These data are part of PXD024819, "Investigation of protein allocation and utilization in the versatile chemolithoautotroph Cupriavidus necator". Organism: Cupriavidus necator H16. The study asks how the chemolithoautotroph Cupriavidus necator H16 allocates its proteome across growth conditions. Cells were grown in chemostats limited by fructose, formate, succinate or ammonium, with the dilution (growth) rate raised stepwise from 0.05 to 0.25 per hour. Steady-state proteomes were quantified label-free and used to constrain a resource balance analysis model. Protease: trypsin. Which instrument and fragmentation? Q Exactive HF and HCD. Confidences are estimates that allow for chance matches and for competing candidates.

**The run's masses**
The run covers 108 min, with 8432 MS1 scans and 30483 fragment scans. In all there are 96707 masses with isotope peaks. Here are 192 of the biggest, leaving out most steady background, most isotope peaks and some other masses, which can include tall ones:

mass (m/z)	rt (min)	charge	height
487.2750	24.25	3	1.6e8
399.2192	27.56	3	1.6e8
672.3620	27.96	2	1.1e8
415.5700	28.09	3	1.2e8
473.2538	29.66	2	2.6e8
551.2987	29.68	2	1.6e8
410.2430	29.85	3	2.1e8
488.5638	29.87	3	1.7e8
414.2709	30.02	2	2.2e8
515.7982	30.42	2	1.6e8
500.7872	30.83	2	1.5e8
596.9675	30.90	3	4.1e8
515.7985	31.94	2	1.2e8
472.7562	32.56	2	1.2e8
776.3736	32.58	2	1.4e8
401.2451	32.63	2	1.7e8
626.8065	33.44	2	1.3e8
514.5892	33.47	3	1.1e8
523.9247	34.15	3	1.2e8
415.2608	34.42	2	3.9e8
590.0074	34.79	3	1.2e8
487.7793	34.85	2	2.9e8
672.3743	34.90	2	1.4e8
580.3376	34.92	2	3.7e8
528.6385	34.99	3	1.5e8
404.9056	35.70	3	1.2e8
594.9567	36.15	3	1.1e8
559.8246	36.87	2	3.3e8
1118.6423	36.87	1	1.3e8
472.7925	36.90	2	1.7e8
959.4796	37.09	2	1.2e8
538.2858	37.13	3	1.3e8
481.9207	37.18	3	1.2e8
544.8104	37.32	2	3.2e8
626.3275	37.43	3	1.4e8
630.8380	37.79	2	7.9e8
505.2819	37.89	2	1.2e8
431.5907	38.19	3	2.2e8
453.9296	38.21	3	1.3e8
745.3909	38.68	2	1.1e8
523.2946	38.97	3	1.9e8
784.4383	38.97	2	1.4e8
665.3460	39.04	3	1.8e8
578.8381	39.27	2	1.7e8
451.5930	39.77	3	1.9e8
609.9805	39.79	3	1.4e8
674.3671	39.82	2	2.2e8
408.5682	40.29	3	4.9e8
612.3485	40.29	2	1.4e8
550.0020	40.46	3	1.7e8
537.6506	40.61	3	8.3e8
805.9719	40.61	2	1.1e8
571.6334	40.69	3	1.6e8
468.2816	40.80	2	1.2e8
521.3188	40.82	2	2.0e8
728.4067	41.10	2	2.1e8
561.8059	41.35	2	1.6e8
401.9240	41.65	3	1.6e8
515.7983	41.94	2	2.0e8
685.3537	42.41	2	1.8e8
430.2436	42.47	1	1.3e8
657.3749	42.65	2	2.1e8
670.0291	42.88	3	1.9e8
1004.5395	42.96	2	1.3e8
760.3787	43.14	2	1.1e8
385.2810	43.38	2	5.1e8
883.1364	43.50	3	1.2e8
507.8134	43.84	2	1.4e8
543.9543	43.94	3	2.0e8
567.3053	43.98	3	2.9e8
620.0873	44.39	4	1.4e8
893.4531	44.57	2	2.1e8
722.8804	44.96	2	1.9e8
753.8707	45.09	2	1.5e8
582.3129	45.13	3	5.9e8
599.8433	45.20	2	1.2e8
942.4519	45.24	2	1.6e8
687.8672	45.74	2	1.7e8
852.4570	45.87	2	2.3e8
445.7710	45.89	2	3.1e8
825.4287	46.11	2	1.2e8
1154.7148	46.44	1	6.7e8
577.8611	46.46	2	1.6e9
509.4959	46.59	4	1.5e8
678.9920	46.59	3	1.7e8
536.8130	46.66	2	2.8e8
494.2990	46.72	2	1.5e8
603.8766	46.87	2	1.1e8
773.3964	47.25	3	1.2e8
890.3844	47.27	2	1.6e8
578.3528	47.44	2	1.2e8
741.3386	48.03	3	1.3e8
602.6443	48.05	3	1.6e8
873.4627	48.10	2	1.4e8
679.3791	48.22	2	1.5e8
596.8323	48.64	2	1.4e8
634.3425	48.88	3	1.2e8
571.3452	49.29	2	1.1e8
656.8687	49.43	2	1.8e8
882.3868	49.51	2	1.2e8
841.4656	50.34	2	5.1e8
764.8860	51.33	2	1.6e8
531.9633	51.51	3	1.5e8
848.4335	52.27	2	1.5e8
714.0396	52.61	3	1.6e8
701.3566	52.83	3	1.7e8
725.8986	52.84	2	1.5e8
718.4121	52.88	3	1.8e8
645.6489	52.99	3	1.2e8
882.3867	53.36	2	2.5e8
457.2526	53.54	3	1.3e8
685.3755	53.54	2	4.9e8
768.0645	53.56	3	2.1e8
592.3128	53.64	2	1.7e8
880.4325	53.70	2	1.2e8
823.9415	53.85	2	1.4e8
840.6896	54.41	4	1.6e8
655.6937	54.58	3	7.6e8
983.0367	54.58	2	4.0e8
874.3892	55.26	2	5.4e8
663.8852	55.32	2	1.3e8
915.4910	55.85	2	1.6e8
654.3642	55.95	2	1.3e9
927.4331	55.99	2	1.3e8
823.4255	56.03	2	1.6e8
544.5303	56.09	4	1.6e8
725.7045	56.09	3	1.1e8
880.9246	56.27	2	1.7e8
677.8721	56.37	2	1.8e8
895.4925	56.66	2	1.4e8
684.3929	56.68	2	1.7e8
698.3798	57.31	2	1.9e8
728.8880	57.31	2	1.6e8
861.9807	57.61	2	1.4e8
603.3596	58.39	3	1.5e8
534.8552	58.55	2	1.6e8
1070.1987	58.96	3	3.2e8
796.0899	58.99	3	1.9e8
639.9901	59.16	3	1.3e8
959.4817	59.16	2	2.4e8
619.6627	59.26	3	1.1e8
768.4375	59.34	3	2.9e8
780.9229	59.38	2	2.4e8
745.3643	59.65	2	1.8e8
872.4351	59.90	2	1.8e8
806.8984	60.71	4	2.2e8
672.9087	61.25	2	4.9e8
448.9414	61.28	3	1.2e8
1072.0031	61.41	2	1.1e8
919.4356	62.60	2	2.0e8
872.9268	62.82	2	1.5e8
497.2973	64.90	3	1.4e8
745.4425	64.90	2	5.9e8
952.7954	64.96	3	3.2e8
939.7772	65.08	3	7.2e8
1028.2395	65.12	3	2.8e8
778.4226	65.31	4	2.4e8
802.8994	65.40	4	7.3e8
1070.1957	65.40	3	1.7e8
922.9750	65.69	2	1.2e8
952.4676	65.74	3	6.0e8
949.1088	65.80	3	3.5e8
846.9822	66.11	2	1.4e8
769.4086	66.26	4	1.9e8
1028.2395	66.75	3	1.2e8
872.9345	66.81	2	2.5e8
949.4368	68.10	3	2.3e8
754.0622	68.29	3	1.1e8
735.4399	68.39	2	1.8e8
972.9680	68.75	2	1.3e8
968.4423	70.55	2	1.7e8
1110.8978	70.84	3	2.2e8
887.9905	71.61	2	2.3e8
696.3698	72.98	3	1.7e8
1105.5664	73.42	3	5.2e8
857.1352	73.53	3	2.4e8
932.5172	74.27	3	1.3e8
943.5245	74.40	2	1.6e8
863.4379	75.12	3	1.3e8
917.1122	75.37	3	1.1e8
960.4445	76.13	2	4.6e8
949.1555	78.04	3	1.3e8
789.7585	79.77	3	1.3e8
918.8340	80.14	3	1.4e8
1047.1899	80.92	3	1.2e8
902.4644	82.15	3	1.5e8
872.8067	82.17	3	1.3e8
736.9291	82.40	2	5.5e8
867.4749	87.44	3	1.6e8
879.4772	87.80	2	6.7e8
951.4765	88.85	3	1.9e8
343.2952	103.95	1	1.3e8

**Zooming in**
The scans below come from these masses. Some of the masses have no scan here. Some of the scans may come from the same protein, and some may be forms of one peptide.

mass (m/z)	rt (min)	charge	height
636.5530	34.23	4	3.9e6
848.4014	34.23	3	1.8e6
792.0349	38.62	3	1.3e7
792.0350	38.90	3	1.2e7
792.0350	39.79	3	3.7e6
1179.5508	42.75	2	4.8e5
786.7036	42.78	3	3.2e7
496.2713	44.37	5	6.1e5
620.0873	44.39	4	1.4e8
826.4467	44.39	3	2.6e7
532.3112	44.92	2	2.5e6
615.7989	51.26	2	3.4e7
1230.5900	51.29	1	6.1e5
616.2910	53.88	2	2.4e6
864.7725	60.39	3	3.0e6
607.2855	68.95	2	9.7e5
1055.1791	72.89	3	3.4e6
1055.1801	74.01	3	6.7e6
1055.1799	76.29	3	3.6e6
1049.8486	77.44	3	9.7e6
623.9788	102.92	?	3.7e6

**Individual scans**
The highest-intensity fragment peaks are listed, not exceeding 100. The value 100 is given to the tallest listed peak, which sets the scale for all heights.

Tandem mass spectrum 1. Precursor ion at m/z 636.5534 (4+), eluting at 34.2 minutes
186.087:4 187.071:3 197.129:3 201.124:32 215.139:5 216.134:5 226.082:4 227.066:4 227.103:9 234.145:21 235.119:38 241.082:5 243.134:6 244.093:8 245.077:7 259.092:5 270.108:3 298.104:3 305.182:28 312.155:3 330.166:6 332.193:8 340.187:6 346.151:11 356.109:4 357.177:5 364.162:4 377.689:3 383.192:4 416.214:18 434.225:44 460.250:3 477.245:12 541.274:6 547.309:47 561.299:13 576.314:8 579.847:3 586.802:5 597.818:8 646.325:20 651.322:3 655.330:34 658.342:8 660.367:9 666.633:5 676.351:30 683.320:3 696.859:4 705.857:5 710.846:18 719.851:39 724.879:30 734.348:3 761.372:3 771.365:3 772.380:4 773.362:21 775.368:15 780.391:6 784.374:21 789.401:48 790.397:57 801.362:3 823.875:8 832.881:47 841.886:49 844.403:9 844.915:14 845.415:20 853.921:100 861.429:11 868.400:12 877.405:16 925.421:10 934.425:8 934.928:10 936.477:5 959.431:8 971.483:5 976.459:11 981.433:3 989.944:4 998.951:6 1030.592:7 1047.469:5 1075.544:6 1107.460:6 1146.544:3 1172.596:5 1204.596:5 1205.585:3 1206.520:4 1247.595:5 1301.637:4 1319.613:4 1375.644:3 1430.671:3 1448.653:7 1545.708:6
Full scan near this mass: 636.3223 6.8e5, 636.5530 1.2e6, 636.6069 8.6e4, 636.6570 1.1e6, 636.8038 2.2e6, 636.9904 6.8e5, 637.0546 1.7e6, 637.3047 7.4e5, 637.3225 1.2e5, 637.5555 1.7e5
Proposed peptide: HPEIVAYRDLDEEDANEIEASK
Confidence: 99%
Fragment assignments: 234.15: y2 | 305.18: y3 | 434.23: y4 | 547.31: y5 | 676.35: y6 | 790.40: y7 | 861.43: y8 | 976.46: y9 | 235.12: b2 | 364.16: b3 | 477.25: b4 | 576.31: b5 | 541.27: b9(2+) | 597.82: b10(2+) | 655.33: b11(2+) | 719.85: b12(2+) | 784.37: b13(2+) | 841.89: b14(2+) | 877.41: b15(2+) | 934.43: b16(2+) | 998.95: b17(2+) | 216.13: y2-18 | 416.21: y4-18 | 658.34: y6-18 | 330.17: y6-17(2+) | 772.38: y7-18 | 773.36: y7-17 | 844.40: y8-17 | 959.43: y9-17 | 346.15: b3-18 | 646.33: b11-18(2+) | 710.85: b12-18(2+) | 775.37: b13-18(2+) | 832.88: b14-18(2+) | 868.40: b15-18(2+) | 925.42: b16-18(2+) | 989.94: b17-18(2+) | 186.09: int. AN | 187.07: int. DA | 215.14: int. EI-28 | 226.08: int. NE-18 | 227.07: int. DE-18 | 227.10: int. PE | 241.08: int. EE-18 | 243.13: int. EI | 244.09: int. NE | 245.08: int. DE | 259.09: int. EE | 340.19: int. PEI | 357.18: int. NEI | 934.93: b16(2+) iso1
Another precursor seems to contribute: SLEEGARVEFEVTQGQK/3 at m/z 636.32, with 201.12: b2 | 332.19: y3 | 460.25: y4 | 561.30: y5 | 660.37: y6 | 936.48: y8 | 971.48: b9 | 1247.60: b11

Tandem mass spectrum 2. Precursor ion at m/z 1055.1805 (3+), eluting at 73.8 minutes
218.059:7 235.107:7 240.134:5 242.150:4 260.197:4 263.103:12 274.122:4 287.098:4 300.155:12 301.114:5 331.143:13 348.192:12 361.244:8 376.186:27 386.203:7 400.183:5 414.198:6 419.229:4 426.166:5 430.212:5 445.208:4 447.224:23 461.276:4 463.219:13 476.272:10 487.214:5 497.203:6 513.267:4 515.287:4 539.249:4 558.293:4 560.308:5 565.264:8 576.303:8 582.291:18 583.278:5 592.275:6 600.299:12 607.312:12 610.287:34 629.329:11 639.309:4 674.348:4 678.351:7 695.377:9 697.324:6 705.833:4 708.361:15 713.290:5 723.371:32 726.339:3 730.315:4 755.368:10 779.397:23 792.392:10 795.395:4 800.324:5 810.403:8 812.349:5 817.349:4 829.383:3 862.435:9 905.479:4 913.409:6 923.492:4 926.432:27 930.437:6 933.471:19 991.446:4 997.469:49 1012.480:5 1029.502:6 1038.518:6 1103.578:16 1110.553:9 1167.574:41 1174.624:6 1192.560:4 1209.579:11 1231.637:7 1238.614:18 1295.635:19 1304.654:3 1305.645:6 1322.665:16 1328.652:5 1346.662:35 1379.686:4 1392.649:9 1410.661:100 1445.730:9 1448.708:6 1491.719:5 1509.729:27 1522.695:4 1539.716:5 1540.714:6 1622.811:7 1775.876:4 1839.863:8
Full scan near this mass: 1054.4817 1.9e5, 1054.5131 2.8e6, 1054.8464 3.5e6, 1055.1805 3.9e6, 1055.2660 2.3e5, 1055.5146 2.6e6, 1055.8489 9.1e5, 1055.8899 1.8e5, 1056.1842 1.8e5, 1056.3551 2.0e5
Proposed peptide: FDLAYISLDGNIGC[Carbamidomethyl]LVN[Deamidated]GAGLAM[Oxidation]ATMDTIK at M+2
Confidence: 90%
Fragment assignments: 260.20: y2 | 361.24: y3 | 476.27: y4 | 607.31: y5 | 708.36: y6 | 779.40: y7 | 926.43: y8 | 997.47: y9 | 1110.55: y10 | 1167.57: y11 | 1238.61: y12 | 1295.64: y13 | 1410.66: y14 | 705.83: y14(2+) | 1509.73: y15 | 755.37: y15(2+) | 1622.81: y16 | 1839.86: y18 | 263.10: b2 | 376.19: b3 | 447.22: b4 | 610.29: b5 | 723.37: b6 | 810.40: b7 | 923.49: b8 | 1038.52: b9 | 1209.58: b11 | 1322.67: b12 | 1379.69: b13 | 1539.72: b14 | 862.44: y8-64 | 933.47: y9-64 | 1103.58: y11-64 | 1231.64: y13-64 | 639.31: y13-18(2+) | 1346.66: y14-64 | 1392.65: y14-18 | 697.32: y14-17(2+) | 1445.73: y15-64 | 1491.72: y15-18 | 1775.88: y18-64 | 592.28: b5-18 | 792.39: b7-18 | 905.48: b8-18 | 1192.56: b11-17 | 1304.65: b12-18 | 1305.65: b12-17 | 1522.70: b14-17 | 235.11: a2 | 348.19: a3 | 419.23: a4 | 582.29: a5 | 695.38: a6 | 218.06: int. GC[Carbamidomethyl] | 242.15: int. AGL | 274.12: int. C[Carbamidomethyl]L | 287.10: int. DGN | 300.16: int. DLA | 301.11: int. N[Deamidated]GAG | 331.14: int. IGC[Carbamidomethyl] | 400.18: int. LDGN | 430.21: int. GC[Carbamidomethyl]LV | 461.28: int. LAYI | 463.22: int. DLAY | 1540.71: b14 iso1

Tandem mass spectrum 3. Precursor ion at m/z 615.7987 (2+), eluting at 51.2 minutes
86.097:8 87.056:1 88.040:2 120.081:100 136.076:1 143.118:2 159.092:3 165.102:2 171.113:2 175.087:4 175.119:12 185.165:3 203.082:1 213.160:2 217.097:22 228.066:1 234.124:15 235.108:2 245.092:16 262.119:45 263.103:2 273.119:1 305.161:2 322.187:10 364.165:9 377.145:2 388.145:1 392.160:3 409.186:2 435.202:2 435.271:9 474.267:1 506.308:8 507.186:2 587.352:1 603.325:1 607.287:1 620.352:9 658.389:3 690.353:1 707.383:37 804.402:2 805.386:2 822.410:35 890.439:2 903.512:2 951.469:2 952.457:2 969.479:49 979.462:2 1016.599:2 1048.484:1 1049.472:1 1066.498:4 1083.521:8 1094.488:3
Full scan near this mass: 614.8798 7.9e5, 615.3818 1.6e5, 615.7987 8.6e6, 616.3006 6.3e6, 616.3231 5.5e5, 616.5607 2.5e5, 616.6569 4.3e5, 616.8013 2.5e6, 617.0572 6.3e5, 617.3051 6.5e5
Proposed peptide: FNFDSNALFR
Confidence: 99%
Fragment assignments: 175.12: y1 | 322.19: y2 | 435.27: y3 | 506.31: y4 | 620.35: y5 | 707.38: y6 | 822.41: y7 | 969.48: y8 | 1083.52: y9 | 262.12: b2 | 409.19: b3 | 305.16: y2-17 | 603.33: y5-17 | 690.35: y6-17 | 804.40: y7-18 | 805.39: y7-17 | 951.47: y8-18 | 952.46: y8-17 | 1066.50: y9-17 | 245.09: b2-17 | 392.16: b3-17 | 507.19: b4-17 | 234.12: a2 | 607.29: prec-17(2+) | 235.11: int. FD-28 | 263.10: int. FD | 273.12: int. SNA | 377.15: int. NFD | 388.15: int. DSNA | 86.10: L/I immonium | 87.06: N immonium | 88.04: D immonium | 120.08: F immonium

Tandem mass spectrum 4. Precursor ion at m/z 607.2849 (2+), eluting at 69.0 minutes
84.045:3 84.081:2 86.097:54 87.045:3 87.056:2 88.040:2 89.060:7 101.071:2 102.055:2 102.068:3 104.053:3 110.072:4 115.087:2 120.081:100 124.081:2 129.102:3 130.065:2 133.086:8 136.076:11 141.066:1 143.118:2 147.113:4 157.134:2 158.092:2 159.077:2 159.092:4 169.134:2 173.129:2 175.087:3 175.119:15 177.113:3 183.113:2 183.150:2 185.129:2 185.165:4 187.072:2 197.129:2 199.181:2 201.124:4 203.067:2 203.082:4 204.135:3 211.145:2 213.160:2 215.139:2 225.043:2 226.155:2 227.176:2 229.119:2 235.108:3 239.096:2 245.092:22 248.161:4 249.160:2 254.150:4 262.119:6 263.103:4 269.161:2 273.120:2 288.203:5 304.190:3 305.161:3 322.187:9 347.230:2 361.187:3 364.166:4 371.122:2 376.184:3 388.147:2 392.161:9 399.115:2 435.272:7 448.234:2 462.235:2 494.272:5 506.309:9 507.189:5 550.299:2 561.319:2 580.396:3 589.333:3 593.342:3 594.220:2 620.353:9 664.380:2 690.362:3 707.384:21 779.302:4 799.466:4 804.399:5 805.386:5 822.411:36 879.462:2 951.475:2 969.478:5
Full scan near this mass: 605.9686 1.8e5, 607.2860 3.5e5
Compared with scan 3, the neutral mass is about 17.03 Da lighter. The peaks in common include that scan's y1, y2, y3, y4, y5, y6, y7 and y8. Shifted by that mass: scan 3's b2 to 245.09, b3 to 392.16.
Proposed peptide: FN[Ammonia-loss]FDSNALFR
Confidence: 75%
Fragment assignments: 175.12: y1 | 322.19: y2 | 435.27: y3 | 506.31: y4 | 620.35: y5 | 707.38: y6 | 822.41: y7 | 969.48: y8 | 245.09: b2 | 392.16: b3 | 507.19: b4 | 594.22: b5 | 779.30: b7 | 158.09: y1-17 | 305.16: y2-17 | 690.36: y6-17 | 804.40: y7-18 | 805.39: y7-17 | 951.48: y8-18 | 364.17: a3 | 157.13: int. AL-28 | 185.13: int. AL | 203.07: int. DS | 235.11: int. FD-28 | 263.10: int. FD | 273.12: int. SNA | 388.15: int. DSNA | 86.10: L/I immonium | 87.06: N immonium | 88.04: D immonium | 120.08: F immonium

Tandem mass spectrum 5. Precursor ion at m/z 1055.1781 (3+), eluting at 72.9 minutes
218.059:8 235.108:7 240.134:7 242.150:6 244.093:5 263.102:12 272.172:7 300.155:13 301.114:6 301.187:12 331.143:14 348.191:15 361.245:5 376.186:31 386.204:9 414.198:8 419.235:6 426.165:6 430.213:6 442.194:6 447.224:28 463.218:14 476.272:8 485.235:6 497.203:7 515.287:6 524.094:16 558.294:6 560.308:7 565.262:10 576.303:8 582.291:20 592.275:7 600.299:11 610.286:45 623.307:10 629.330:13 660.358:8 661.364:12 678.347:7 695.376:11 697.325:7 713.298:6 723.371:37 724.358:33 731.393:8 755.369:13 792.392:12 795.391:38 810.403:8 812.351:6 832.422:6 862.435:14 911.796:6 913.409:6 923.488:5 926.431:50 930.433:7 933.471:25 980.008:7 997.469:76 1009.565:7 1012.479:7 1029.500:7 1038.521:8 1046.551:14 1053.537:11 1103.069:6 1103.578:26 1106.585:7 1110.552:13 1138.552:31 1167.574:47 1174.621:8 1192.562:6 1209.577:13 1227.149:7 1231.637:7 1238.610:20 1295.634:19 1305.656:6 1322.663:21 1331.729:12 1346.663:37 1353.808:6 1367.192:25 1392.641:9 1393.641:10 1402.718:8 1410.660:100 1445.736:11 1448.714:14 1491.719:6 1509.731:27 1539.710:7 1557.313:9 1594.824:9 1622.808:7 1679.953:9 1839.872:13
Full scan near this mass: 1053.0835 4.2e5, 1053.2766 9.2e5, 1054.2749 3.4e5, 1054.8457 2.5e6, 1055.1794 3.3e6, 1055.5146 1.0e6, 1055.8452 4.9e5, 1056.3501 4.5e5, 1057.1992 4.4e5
Proposed peptide: FDLAYISLDGNIGC[Carbamidomethyl]LVN[Deamidated]GAGLAMATM[Oxidation]DTIK at M+2
Confidence: 90%
Fragment assignments: 361.25: y3 | 476.27: y4 | 623.31: y5 | 724.36: y6 | 795.39: y7 | 926.43: y8 | 997.47: y9 | 1110.55: y10 | 1167.57: y11 | 1238.61: y12 | 1295.63: y13 | 1410.66: y14 | 1509.73: y15 | 755.37: y15(2+) | 1622.81: y16 | 1839.87: y18 | 263.10: b2 | 376.19: b3 | 447.22: b4 | 610.29: b5 | 723.37: b6 | 810.40: b7 | 923.49: b8 | 1038.52: b9 | 1209.58: b11 | 1322.66: b12 | 1539.71: b14 | 660.36: y6-64 | 731.39: y7-64 | 862.44: y8-64 | 933.47: y9-64 | 1046.55: y10-64 | 1103.58: y11-64 | 1174.62: y12-64 | 1231.64: y13-64 | 1346.66: y14-64 | 1392.64: y14-18 | 1393.64: y14-17 | 697.33: y14-17(2+) | 1445.74: y15-64 | 1491.72: y15-18 | 592.28: b5-18 | 792.39: b7-18 | 1192.56: b11-17 | 235.11: a2 | 348.19: a3 | 582.29: a5 | 695.38: a6 | 218.06: int. GC[Carbamidomethyl] | 242.15: int. AGL | 244.09: int. N[Deamidated]GA | 300.16: int. DLA | 301.11: int. N[Deamidated]GAG | 331.14: int. IGC[Carbamidomethyl] | 430.21: int. GC[Carbamidomethyl]LV | 463.22: int. DLAY | 661.36: y6-64 iso1

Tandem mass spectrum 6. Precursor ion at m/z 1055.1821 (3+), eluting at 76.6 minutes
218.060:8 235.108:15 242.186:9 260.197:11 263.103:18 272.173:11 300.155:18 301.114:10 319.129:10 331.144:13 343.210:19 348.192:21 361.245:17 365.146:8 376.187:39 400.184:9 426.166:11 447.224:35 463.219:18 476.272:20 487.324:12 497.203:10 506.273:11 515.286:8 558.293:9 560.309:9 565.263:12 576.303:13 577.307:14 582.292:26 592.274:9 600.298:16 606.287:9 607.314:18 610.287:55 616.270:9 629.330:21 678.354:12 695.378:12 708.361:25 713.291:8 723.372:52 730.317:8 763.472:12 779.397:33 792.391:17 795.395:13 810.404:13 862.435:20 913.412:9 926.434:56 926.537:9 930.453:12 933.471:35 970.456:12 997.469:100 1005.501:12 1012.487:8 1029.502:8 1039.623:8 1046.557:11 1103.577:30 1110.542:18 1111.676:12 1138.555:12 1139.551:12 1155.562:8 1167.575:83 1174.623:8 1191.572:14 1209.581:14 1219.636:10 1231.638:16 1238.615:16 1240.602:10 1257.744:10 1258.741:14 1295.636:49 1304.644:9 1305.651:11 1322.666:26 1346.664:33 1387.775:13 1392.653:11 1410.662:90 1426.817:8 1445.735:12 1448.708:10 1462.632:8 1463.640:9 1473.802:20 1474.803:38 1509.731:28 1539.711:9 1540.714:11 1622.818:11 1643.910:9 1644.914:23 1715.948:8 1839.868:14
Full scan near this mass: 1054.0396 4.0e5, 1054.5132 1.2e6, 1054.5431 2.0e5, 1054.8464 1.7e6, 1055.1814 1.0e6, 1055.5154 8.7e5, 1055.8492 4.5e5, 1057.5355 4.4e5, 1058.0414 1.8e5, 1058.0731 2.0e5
Proposed peptide: FDLAYISLDGNIGC[Carbamidomethyl]LVN[Deamidated]GAGLAM[Oxidation]ATMDTIK at M+2
Confidence: 90%
Fragment assignments: 260.20: y2 | 361.25: y3 | 476.27: y4 | 607.31: y5 | 708.36: y6 | 779.40: y7 | 926.43: y8 | 997.47: y9 | 1167.58: y11 | 1238.62: y12 | 1295.64: y13 | 1410.66: y14 | 1509.73: y15 | 1622.82: y16 | 1839.87: y18 | 263.10: b2 | 376.19: b3 | 447.22: b4 | 610.29: b5 | 723.37: b6 | 810.40: b7 | 1209.58: b11 | 1322.67: b12 | 1539.71: b14 | 242.19: y2-18 | 862.44: y8-64 | 933.47: y9-64 | 1046.56: y10-64 | 1103.58: y11-64 | 1174.62: y12-64 | 1231.64: y13-64 | 1346.66: y14-64 | 1392.65: y14-18 | 1445.74: y15-64 | 592.27: b5-18 | 792.39: b7-18 | 1191.57: b11-18 | 1304.64: b12-18 | 235.11: a2 | 348.19: a3 | 582.29: a5 | 695.38: a6 | 218.06: int. GC[Carbamidomethyl] | 300.16: int. DLA | 301.11: int. N[Deamidated]GAG | 331.14: int. IGC[Carbamidomethyl] | 400.18: int. LDGN | 463.22: int. DLAY | 1305.65: b12-18 iso1 | 1540.71: b14 iso1

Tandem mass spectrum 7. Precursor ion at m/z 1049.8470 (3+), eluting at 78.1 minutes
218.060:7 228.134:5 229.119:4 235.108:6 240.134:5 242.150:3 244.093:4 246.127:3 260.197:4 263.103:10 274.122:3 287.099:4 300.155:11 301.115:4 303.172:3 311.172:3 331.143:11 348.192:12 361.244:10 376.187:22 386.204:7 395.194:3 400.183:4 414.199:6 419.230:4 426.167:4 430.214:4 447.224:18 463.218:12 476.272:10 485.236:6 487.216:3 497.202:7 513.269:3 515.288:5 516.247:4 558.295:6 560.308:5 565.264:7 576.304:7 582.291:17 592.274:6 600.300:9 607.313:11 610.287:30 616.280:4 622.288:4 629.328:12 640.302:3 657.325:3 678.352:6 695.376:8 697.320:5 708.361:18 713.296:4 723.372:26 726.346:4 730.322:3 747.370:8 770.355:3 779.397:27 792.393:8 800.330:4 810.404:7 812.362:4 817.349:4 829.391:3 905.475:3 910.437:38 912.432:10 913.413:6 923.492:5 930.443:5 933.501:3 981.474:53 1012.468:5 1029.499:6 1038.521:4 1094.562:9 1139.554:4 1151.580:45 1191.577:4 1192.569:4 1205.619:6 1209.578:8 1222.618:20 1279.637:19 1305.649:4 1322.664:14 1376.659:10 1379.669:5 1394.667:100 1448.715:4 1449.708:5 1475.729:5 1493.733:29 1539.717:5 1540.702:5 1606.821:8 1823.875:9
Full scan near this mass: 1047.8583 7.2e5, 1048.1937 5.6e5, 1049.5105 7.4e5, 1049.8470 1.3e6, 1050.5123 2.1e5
Proposed peptide: FDLAYISLDGNIGC[Carbamidomethyl]LVN[Deamidated]GAGLAMATMDTIK at M+2
Confidence: 90%
Fragment assignments: 260.20: y2 | 361.24: y3 | 476.27: y4 | 607.31: y5 | 708.36: y6 | 779.40: y7 | 910.44: y8 | 981.47: y9 | 1094.56: y10 | 1151.58: y11 | 1222.62: y12 | 1279.64: y13 | 1394.67: y14 | 1493.73: y15 | 747.37: y15(2+) | 1606.82: y16 | 1823.88: y18 | 912.43: y18(2+) | 263.10: b2 | 376.19: b3 | 447.22: b4 | 610.29: b5 | 723.37: b6 | 810.40: b7 | 923.49: b8 | 1038.52: b9 | 1209.58: b11 | 1322.66: b12 | 1539.72: b14 | 1376.66: y14-18 | 1475.73: y15-18 | 592.27: b5-18 | 792.39: b7-18 | 905.48: b8-18 | 1191.58: b11-18 | 1305.65: b12-17 | 235.11: a2 | 348.19: a3 | 419.23: a4 | 582.29: a5 | 695.38: a6 | 218.06: int. GC[Carbamidomethyl] | 228.13: int. NI | 229.12: int. DL | 242.15: int. AGL | 244.09: int. N[Deamidated]GA | 246.13: int. C[Carbamidomethyl]L-28 | 274.12: int. C[Carbamidomethyl]L | 287.10: int. DGN | 300.16: int. DLA | 301.12: int. N[Deamidated]GAG | 331.14: int. IGC[Carbamidomethyl] | 400.18: int. LDGN | 430.21: int. GC[Carbamidomethyl]LV | 463.22: int. DLAY

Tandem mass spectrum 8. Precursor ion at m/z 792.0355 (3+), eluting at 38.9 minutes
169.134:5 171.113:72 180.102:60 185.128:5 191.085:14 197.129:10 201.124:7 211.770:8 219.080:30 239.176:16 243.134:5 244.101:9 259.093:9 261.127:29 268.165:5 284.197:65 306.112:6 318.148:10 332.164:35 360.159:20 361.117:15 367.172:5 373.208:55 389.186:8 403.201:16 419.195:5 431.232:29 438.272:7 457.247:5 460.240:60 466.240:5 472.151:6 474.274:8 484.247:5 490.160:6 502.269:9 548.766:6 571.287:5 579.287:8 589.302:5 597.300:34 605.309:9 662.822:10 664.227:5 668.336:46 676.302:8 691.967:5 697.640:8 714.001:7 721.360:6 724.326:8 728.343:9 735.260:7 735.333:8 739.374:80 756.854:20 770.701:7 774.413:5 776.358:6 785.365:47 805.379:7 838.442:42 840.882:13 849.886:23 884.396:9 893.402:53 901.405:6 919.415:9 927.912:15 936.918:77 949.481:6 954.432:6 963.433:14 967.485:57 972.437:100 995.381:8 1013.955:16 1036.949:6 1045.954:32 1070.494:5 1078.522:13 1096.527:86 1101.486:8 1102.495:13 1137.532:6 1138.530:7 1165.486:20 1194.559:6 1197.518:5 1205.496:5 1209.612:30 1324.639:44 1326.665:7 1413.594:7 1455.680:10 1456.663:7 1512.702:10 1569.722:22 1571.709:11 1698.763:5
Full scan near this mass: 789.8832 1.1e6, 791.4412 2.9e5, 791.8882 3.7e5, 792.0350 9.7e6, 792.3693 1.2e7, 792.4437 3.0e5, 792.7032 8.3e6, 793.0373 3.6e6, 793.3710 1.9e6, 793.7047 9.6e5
Proposed peptide: VALM[Oxidation]ASSEGGMDIEEVAAHSPEK
Confidence: 99%
Fragment assignments: 373.21: y3 | 460.24: y4 | 597.30: y5 | 668.34: y6 | 739.37: y7 | 838.44: y8 | 967.49: y9 | 484.25: y9(2+) | 1096.53: y10 | 548.77: y10(2+) | 1209.61: y11 | 605.31: y11(2+) | 1324.64: y12 | 662.82: y12(2+) | 1455.68: y13 | 728.34: y13(2+) | 1512.70: y14 | 756.85: y14(2+) | 1569.72: y15 | 785.37: y15(2+) | 1698.76: y16 | 849.89: y16(2+) | 893.40: y17(2+) | 936.92: y18(2+) | 972.44: y19(2+) | 1045.95: y20(2+) | 697.64: y20(3+) | 1102.50: y21(2+) | 735.33: y21(3+) | 171.11: b2 | 284.20: b3 | 431.23: b4 | 502.27: b5 | 589.30: b6 | 805.38: b8 | 919.42: b10 | 1165.49: b12 | 579.29: y5-18 | 721.36: y7-18 | 949.48: y9-18 | 1078.52: y10-18 | 776.36: y15-18(2+) | 840.88: y16-18(2+) | 884.40: y17-18(2+) | 927.91: y18-18(2+) | 963.43: y19-18(2+) | 1013.96: y20-64(2+) | 1036.95: y20-18(2+) | 1070.49: y21-64(2+) | 438.27: b5-64 | 571.29: b6-18 | 901.41: b10-18 | 1101.49: b12-64 | 474.27: a5 | 770.70: prec-64(3+) | 185.13: int. AL | 191.09: int. M[Oxidation]A-28 | 219.08: int. M[Oxidation]A | 243.13: int. IE | 259.09: int. EE | 261.13: int. LM[Oxidation] | 306.11: int. M[Oxidation]AS | 332.16: int. ALM[Oxidation] | 360.16: int. MDI | 361.12: int. GGMD | 367.17: int. AAHS | 403.20: int. ALM[Oxidation]A | 419.20: int. LM[Oxidation]AS

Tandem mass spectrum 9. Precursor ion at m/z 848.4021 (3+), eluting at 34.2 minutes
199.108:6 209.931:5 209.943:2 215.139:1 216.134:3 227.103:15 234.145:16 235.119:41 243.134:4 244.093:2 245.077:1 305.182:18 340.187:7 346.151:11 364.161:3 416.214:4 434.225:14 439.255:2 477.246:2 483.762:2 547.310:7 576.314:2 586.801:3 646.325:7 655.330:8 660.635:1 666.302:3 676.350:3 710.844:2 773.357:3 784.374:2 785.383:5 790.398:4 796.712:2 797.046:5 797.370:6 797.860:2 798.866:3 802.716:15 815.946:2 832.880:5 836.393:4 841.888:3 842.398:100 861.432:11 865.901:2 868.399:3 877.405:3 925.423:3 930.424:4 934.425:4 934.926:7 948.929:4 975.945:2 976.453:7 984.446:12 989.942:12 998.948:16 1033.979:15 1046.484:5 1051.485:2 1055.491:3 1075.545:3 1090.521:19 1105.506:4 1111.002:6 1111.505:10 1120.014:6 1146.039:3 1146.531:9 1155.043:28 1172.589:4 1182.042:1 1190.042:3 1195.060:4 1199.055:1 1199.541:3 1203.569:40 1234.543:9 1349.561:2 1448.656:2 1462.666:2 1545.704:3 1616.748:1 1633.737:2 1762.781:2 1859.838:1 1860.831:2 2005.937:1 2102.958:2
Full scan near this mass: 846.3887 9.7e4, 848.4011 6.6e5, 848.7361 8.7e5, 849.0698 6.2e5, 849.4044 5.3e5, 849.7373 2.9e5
The same neutral mass as scan 1, in a different charge state and at about the same time. The peaks in common include that scan's y2, y3, y4, y5, y6, y7, y8 and y9.
Proposed peptide: HPEIVAYRDLDEEDANEIEASK
Confidence: 99%
Fragment assignments: 234.15: y2 | 305.18: y3 | 434.23: y4 | 547.31: y5 | 676.35: y6 | 790.40: y7 | 861.43: y8 | 976.45: y9 | 1105.51: y10 | 1234.54: y11 | 1349.56: y12 | 1462.67: y13 | 948.93: y16(2+) | 984.45: y17(2+) | 1033.98: y18(2+) | 1090.52: y19(2+) | 1155.04: y20(2+) | 1203.57: y21(2+) | 802.72: y21(3+) | 235.12: b2 | 364.16: b3 | 477.25: b4 | 576.31: b5 | 483.76: b8(2+) | 655.33: b11(2+) | 784.37: b13(2+) | 841.89: b14(2+) | 877.41: b15(2+) | 934.43: b16(2+) | 998.95: b17(2+) | 1055.49: b18(2+) | 1120.01: b19(2+) | 1199.06: b21(2+) | 216.13: y2-18 | 416.21: y4-18 | 1146.04: y20-18(2+) | 1195.06: y21-17(2+) | 346.15: b3-18 | 646.33: b11-18(2+) | 710.84: b12-18(2+) | 832.88: b14-18(2+) | 868.40: b15-18(2+) | 925.42: b16-18(2+) | 989.94: b17-18(2+) | 1046.48: b18-18(2+) | 1111.00: b19-18(2+) | 1111.51: b19-17(2+) | 1146.53: b20-18(2+) | 1190.04: b21-18(2+) | 842.40: prec-18(3+) | 199.11: int. PE-28 | 215.14: int. EI-28 | 227.10: int. PE | 243.13: int. EI | 244.09: int. NE | 245.08: int. DE | 340.19: int. PEI | 439.26: int. PEIV | 934.93: b16(2+) iso1

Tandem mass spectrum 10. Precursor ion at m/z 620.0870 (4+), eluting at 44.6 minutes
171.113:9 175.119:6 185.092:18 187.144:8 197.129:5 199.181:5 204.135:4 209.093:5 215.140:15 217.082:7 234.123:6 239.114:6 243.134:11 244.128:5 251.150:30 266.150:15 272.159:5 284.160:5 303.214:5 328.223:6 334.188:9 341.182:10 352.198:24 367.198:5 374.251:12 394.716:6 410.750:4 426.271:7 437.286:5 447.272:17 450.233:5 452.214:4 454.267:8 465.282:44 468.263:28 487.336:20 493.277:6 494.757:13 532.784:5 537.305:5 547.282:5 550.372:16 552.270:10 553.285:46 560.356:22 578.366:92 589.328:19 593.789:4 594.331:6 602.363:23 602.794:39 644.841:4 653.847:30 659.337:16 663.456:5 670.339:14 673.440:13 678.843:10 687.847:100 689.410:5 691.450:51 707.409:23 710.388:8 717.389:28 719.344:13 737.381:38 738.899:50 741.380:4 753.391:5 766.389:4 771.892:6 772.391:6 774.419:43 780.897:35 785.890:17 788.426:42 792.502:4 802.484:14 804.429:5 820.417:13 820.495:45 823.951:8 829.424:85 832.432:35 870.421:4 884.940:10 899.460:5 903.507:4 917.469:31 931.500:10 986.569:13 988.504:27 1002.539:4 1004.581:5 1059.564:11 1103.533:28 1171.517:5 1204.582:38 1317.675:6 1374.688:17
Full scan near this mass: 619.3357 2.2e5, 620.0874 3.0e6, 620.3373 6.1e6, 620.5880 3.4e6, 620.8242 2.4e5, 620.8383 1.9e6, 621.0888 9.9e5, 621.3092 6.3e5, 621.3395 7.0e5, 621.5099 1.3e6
Proposed peptide: IHTLIIEPSVGLTDAEADDIARK
Confidence: 99%
Fragment assignments: 303.21: y2 | 374.25: y3 | 487.34: y4 | 602.36: y5 | 717.39: y6 | 788.43: y7 | 394.72: y7(2+) | 917.47: y8 | 988.50: y9 | 494.76: y9(2+) | 1103.53: y10 | 552.27: y10(2+) | 1204.58: y11 | 602.79: y11(2+) | 1317.68: y12 | 659.34: y12(2+) | 1374.69: y13 | 687.85: y13(2+) | 737.38: y14(2+) | 780.90: y15(2+) | 829.42: y16(2+) | 553.29: y16(3+) | 251.15: b2 | 352.20: b3 | 465.28: b4 | 578.37: b5 | 691.45: b6 | 820.50: b7 | 410.75: b7(2+) | 1004.58: b9 | 899.46: y8-18 | 450.23: y8-18(2+) | 593.79: y11-18(2+) | 678.84: y13-18(2+) | 771.89: y15-18(2+) | 772.39: y15-17(2+) | 820.42: y16-18(2+) | 884.94: y17-18(2+) | 334.19: b3-18 | 447.27: b4-18 | 560.36: b5-18 | 673.44: b6-18 | 802.48: b7-18 | 986.57: b9-18 | 437.29: a4 | 550.37: a5 | 663.46: a6 | 792.50: a7 | 171.11: int. GL | 185.09: int. PS | 187.14: int. TL-28 | 197.13: int. TL-18 | 215.14: int. TL | 217.08: int. TD | 239.11: int. HT | 243.13: int. IE | 244.13: int. SVG | 266.15: int. PSV-18 | 272.16: int. GLT | 284.16: int. PSV | 328.22: int. TLI | 341.18: int. PSVG | 454.27: int. PSVGL

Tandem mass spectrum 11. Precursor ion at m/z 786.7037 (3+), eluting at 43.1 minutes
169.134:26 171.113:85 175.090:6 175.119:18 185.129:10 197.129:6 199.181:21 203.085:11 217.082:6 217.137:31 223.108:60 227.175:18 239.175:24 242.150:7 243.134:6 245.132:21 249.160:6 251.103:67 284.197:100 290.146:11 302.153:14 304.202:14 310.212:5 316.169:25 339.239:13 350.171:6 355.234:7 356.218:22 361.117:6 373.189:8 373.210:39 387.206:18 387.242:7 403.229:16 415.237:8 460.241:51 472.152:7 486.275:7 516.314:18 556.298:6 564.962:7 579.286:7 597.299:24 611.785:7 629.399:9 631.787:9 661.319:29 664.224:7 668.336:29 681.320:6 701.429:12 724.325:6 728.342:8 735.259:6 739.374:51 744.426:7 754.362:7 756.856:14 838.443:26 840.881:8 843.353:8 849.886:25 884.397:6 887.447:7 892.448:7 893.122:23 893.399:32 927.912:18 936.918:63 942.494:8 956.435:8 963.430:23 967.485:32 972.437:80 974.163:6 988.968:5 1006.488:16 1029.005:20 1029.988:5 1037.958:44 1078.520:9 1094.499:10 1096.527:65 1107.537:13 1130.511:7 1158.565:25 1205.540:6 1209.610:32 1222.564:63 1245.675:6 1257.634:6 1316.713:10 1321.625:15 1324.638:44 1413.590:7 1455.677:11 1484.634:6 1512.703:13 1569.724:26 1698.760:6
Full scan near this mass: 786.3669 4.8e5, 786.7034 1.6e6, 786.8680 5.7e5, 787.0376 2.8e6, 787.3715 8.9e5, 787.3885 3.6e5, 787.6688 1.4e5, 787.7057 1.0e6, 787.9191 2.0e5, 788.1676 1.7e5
Against scan 8, the neutral mass is about 16.00 Da lighter. Recurring here: that scan's y14, y14(2+), y15, y16, y16(2+), y17(2+), y18(2+) and y19(2+). Moved by the same mass, divided by the ion's charge: that scan's b4 to 415.24, b5 to 486.28, y20(2+) to 1037.96, y21(2+) to 1094.50.
Proposed peptide: VALMASSEGGMDIEEVAAHSPEK
Confidence: 99%
Fragment assignments: 373.21: y3 | 460.24: y4 | 597.30: y5 | 668.34: y6 | 739.37: y7 | 838.44: y8 | 967.49: y9 | 1096.53: y10 | 1209.61: y11 | 1324.64: y12 | 1455.68: y13 | 728.34: y13(2+) | 1512.70: y14 | 756.86: y14(2+) | 1569.72: y15 | 1698.76: y16 | 849.89: y16(2+) | 893.40: y17(2+) | 936.92: y18(2+) | 972.44: y19(2+) | 1037.96: y20(2+) | 1094.50: y21(2+) | 171.11: b2 | 284.20: b3 | 415.24: b4 | 486.28: b5 | 579.29: y5-18 | 290.15: y5-18(2+) | 1078.52: y10-18 | 840.88: y16-18(2+) | 884.40: y17-18(2+) | 927.91: y18-18(2+) | 963.43: y19-18(2+) | 387.24: a4 | 175.09: int. MA-28 | 185.13: int. AL | 203.09: int. MA | 217.08: int. SE | 217.14: int. LM-28 | 242.15: int. VAA | 243.13: int. IE | 245.13: int. LM | 316.17: int. ALM | 361.12: int. GGMD | 387.21: int. ALMA

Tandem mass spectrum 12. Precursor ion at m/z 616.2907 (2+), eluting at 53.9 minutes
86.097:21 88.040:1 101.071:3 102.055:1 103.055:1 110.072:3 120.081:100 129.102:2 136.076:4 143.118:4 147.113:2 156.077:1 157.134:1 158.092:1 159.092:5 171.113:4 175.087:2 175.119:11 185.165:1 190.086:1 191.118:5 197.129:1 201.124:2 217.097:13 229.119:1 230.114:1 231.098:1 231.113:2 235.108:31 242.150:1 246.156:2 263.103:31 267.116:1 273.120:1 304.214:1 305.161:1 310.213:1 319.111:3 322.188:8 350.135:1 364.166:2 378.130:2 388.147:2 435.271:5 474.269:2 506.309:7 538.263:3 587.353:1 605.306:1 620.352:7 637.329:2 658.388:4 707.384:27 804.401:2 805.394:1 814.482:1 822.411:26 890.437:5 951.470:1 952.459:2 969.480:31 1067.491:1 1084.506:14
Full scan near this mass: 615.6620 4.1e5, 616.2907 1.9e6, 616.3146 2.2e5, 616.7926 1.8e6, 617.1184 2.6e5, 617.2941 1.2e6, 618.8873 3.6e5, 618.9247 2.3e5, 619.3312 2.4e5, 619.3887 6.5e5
Compared with scan 3, the neutral mass is about 0.98 Da heavier. The peaks in common include scan 3's y1, y2, y3, y4, y5, y6, y7 and y8. Shifted by that mass: that scan's b2 to 263.10, y9 to 1084.51.
Proposed peptide: FN[Deamidated]FDSNALFR
Confidence: 99%
Fragment assignments: 175.12: y1 | 322.19: y2 | 435.27: y3 | 506.31: y4 | 620.35: y5 | 707.38: y6 | 822.41: y7 | 969.48: y8 | 1084.51: y9 | 263.10: b2 | 158.09: y1-17 | 305.16: y2-17 | 804.40: y7-18 | 951.47: y8-18 | 952.46: y8-17 | 235.11: a2 | 273.12: int. SNA | 350.14: int. FDS | 378.13: int. N[Deamidated]FD | 388.15: int. DSNA | 86.10: L/I immonium | 88.04: D immonium | 120.08: F immonium

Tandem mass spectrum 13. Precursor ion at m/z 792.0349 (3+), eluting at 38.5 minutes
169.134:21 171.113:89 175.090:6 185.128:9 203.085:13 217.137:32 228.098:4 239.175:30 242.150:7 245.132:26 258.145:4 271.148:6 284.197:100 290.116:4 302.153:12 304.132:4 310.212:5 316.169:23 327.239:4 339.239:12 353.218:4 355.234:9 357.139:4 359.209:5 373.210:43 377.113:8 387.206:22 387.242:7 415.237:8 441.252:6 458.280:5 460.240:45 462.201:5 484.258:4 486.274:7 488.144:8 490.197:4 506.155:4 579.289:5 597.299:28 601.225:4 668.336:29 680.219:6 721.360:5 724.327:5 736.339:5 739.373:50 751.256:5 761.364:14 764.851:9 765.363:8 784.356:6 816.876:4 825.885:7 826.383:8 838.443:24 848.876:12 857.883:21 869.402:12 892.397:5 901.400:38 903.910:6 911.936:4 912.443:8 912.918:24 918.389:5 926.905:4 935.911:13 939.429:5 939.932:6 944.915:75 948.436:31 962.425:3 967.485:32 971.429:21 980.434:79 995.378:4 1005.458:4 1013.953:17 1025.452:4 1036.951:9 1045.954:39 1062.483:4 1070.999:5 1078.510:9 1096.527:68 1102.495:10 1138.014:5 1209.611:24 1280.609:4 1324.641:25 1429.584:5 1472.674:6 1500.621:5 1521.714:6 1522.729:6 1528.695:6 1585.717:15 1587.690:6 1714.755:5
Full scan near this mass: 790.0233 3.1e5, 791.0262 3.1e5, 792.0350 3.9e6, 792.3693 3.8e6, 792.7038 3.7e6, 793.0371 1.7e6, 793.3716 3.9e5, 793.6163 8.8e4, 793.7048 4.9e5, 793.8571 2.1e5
The same precursor as scan 8 and at about the same time. A modification may sit on another residue here, which would move the fragments between the two sites. The peaks in common include that scan's y7, y8, y9, y10, y11, y12, y20(2+) and y21(2+).
Proposed peptide: VALMASSEGGM[Oxidation]DIEEVAAHSPEK
Confidence: 99%
Fragment assignments: 373.21: y3 | 460.24: y4 | 597.30: y5 | 668.34: y6 | 739.37: y7 | 838.44: y8 | 967.49: y9 | 1096.53: y10 | 1209.61: y11 | 1324.64: y12 | 736.34: y13(2+) | 1528.70: y14 | 764.85: y14(2+) | 1585.72: y15 | 1714.76: y16 | 857.88: y16(2+) | 901.40: y17(2+) | 944.92: y18(2+) | 980.43: y19(2+) | 1045.95: y20(2+) | 1102.50: y21(2+) | 1138.01: y22(2+) | 171.11: b2 | 284.20: b3 | 415.24: b4 | 486.27: b5 | 258.15: y2-18 | 579.29: y5-18 | 721.36: y7-18 | 1078.51: y10-18 | 1521.71: y15-64 | 784.36: y15-18(2+) | 825.89: y16-64(2+) | 848.88: y16-18(2+) | 869.40: y17-64(2+) | 892.40: y17-18(2+) | 912.92: y18-64(2+) | 935.91: y18-18(2+) | 948.44: y19-64(2+) | 971.43: y19-18(2+) | 1013.95: y20-64(2+) | 1036.95: y20-18(2+) | 387.24: a4 | 458.28: a5 | 175.09: int. MA-28 | 185.13: int. AL | 203.09: int. MA | 217.14: int. LM-28 | 242.15: int. VAA | 245.13: int. LM | 290.12: int. MAS | 316.17: int. ALM | 377.11: int. GGM[Oxidation]D | 387.21: int. ALMA | 826.38: y16-64(2+) iso1 | 1522.73: y15-64 iso1

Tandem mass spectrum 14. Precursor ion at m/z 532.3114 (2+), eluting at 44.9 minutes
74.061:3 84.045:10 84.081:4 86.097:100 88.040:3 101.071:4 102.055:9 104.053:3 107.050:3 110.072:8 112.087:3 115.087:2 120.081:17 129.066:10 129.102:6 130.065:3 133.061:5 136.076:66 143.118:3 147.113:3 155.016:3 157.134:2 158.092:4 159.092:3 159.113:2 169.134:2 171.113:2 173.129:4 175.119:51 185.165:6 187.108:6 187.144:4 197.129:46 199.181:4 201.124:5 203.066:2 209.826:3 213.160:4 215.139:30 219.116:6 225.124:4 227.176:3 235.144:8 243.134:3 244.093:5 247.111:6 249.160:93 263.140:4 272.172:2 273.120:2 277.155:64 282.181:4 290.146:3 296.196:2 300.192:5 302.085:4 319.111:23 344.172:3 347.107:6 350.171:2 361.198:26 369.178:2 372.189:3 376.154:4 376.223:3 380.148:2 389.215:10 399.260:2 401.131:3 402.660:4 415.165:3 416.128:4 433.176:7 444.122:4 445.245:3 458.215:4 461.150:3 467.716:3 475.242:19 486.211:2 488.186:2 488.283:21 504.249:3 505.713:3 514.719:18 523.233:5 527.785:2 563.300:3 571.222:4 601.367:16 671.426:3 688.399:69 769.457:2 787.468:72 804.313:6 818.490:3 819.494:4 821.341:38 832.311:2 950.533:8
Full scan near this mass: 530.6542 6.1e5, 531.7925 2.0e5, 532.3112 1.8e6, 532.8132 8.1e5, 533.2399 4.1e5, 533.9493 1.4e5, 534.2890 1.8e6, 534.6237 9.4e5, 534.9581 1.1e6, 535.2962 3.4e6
Proposed peptide: LYVSLVVDR
Confidence: 99%
Fragment assignments: 175.12: y1 | 290.15: y2 | 389.22: y3 | 488.28: y4 | 601.37: y5 | 688.40: y6 | 787.47: y7 | 950.53: y8 | 277.16: b2 | 376.22: b3 | 158.09: y1-17 | 273.12: y2-17 | 372.19: y3-17 | 769.46: y7-18 | 445.25: b4-18 | 249.16: a2 | 159.11: int. VS-28 | 173.13: int. SL-28 | 185.17: int. LV-28 | 187.11: int. VS | 201.12: int. SL | 213.16: int. LV | 235.14: int. YV-28 | 263.14: int. YV | 282.18: int. VSL-18 | 300.19: int. VSL | 350.17: int. YVS | 399.26: int. VSLV | 86.10: L/I immonium | 88.04: D immonium | 112.09: R-17 immonium | 136.08: Y immonium

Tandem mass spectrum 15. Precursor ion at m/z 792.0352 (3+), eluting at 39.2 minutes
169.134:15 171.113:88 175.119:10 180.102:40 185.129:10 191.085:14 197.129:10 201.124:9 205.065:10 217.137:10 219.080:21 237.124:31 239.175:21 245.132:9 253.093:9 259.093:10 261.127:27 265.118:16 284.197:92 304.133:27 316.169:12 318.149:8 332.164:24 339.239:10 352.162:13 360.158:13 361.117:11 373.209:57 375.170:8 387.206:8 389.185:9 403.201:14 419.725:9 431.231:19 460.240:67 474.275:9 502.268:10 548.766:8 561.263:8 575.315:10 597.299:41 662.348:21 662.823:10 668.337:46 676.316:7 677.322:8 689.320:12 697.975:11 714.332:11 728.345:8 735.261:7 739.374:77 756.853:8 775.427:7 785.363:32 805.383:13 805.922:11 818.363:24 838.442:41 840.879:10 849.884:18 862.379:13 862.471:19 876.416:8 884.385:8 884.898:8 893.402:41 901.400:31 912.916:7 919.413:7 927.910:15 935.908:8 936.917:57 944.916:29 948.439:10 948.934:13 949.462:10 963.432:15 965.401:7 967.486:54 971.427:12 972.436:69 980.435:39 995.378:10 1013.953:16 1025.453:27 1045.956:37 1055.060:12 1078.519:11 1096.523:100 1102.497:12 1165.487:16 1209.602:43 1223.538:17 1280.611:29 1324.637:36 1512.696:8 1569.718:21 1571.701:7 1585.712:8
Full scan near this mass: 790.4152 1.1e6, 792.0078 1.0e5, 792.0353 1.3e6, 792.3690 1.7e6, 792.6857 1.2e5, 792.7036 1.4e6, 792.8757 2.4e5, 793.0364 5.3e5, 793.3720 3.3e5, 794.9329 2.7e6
The same precursor as scan 8 and at about the same time. The peaks in common include that scan's y15, y15(2+), y16(2+), y17(2+), y18(2+), y19(2+), y20(2+) and y21(2+).
Proposed peptide: VALM[Oxidation]ASSEGGMDIEEVAAHSPEK
Confidence: 99%
Fragment assignments: 373.21: y3 | 460.24: y4 | 597.30: y5 | 668.34: y6 | 739.37: y7 | 838.44: y8 | 419.73: y8(2+) | 967.49: y9 | 1096.52: y10 | 548.77: y10(2+) | 1209.60: y11 | 1324.64: y12 | 662.82: y12(2+) | 728.35: y13(2+) | 1512.70: y14 | 756.85: y14(2+) | 1569.72: y15 | 785.36: y15(2+) | 849.88: y16(2+) | 893.40: y17(2+) | 936.92: y18(2+) | 972.44: y19(2+) | 1045.96: y20(2+) | 1102.50: y21(2+) | 171.11: b2 | 284.20: b3 | 431.23: b4 | 502.27: b5 | 805.38: b8 | 919.41: b10 | 1165.49: b12 | 1078.52: y10-18 | 840.88: y16-18(2+) | 927.91: y18-18(2+) | 963.43: y19-18(2+) | 1013.95: y20-64(2+) | 948.93: b19-18(2+) | 474.28: a5 | 185.13: int. AL | 191.09: int. M[Oxidation]A-28 | 219.08: int. M[Oxidation]A | 259.09: int. EE | 261.13: int. LM[Oxidation] | 332.16: int. ALM[Oxidation] | 360.16: int. MDI | 361.12: int. GGMD | 403.20: int. ALM[Oxidation]A

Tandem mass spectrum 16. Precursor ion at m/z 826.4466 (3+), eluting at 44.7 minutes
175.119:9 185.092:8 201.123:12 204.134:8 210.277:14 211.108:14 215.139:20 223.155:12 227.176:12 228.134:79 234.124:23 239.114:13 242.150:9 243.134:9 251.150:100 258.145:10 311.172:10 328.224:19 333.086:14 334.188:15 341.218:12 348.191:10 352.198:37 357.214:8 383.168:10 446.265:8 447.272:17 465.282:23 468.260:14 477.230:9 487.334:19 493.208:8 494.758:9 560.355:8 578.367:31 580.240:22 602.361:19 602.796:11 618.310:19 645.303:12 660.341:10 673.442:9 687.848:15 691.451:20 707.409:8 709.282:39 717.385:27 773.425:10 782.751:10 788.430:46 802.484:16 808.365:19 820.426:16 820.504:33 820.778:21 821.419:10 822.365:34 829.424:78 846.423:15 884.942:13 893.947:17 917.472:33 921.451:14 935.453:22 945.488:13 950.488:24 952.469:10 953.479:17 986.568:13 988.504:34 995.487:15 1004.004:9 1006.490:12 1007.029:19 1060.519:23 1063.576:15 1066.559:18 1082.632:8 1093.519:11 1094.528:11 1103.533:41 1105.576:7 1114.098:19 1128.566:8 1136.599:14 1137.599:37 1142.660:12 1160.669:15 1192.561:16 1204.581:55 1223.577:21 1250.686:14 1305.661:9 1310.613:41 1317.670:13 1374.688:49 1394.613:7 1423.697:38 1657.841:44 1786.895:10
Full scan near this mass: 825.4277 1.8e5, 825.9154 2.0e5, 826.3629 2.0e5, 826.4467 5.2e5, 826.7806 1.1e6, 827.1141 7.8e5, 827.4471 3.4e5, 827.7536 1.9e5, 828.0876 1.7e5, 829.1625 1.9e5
The same neutral mass as scan 10, at another charge and at about the same time. Recurring here: scan 10's y9(2+), y10, y11, y11(2+), y12, y13, y13(2+) and y16(2+).
Proposed peptide: IHTLIIEPSVGLTDAEADDIARK
Confidence: 99%
Fragment assignments: 487.33: y4 | 602.36: y5 | 717.39: y6 | 788.43: y7 | 917.47: y8 | 988.50: y9 | 494.76: y9(2+) | 1103.53: y10 | 1204.58: y11 | 602.80: y11(2+) | 1317.67: y12 | 1374.69: y13 | 687.85: y13(2+) | 1657.84: y16 | 829.42: y16(2+) | 1786.90: y17 | 893.95: y17(2+) | 950.49: y18(2+) | 1007.03: y19(2+) | 1063.58: y20(2+) | 1114.10: y21(2+) | 251.15: b2 | 352.20: b3 | 465.28: b4 | 578.37: b5 | 691.45: b6 | 1160.67: b11 | 820.43: y16-18(2+) | 884.94: y17-18(2+) | 1105.58: y21-17(2+) | 334.19: b3-18 | 447.27: b4-18 | 560.36: b5-18 | 673.44: b6-18 | 802.48: b7-18 | 986.57: b9-18 | 1142.66: b11-18 | 223.16: a2 | 820.78: prec-17(3+) | 185.09: int. PS | 215.14: int. TL | 227.18: int. LI | 239.11: int. HT | 243.13: int. IE | 328.22: int. TLI | 357.21: int. SVGL

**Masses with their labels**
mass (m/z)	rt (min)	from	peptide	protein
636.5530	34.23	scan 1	HPEIVAYRDLDEEDANEIEASK	sucC
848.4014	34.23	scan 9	HPEIVAYRDLDEEDANEIEASK	sucC
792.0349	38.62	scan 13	VALMASSEGGM[Oxidation]DIEEVAAHSPEK	sucC
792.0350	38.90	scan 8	VALM[Oxidation]ASSEGGMDIEEVAAHSPEK	sucC
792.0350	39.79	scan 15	VALM[Oxidation]ASSEGGMDIEEVAAHSPEK	sucC
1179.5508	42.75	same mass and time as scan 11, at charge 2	VALMASSEGGMDIEEVAAHSPEK	sucC
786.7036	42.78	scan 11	VALMASSEGGMDIEEVAAHSPEK	sucC
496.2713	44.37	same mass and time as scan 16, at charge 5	IHTLIIEPSVGLTDAEADDIARK	sucC
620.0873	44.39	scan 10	IHTLIIEPSVGLTDAEADDIARK	sucC
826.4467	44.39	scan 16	IHTLIIEPSVGLTDAEADDIARK	sucC
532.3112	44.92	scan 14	LYVSLVVDR	sucC
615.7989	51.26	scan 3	FNFDSNALFR	sucC
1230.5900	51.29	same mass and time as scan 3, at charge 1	FNFDSNALFR	sucC
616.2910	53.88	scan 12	FN[Deamidated]FDSNALFR	sucC
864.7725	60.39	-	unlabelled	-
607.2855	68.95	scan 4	FN[Ammonia-loss]FDSNALFR (uncertain)	sucC, if the peptide is right
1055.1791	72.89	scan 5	FDLAYISLDGNIGC[Carbamidomethyl]LVN[Deamidated]GAGLAMATM[Oxidation]DTIK at M+2	sucC
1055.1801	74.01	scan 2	FDLAYISLDGNIGC[Carbamidomethyl]LVN[Deamidated]GAGLAM[Oxidation]ATMDTIK at M+2	sucC
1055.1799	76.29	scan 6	FDLAYISLDGNIGC[Carbamidomethyl]LVN[Deamidated]GAGLAM[Oxidation]ATMDTIK at M+2	sucC
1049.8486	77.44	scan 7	FDLAYISLDGNIGC[Carbamidomethyl]LVN[Deamidated]GAGLAMATMDTIK at M+2	sucC
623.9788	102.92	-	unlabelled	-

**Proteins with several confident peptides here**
- Scans 1, 2, 3, 5, 6, 7, 8, 9, 10, 11, 12, 13, 14, 15 and 16: 6 peptides of Succinate--CoA ligase [ADP-forming] subunit beta (sucC, Q0KE75). These scans cover residues 108-116, 121-166 and 216-277 of its 388 residues. Scan 4 may belong here too.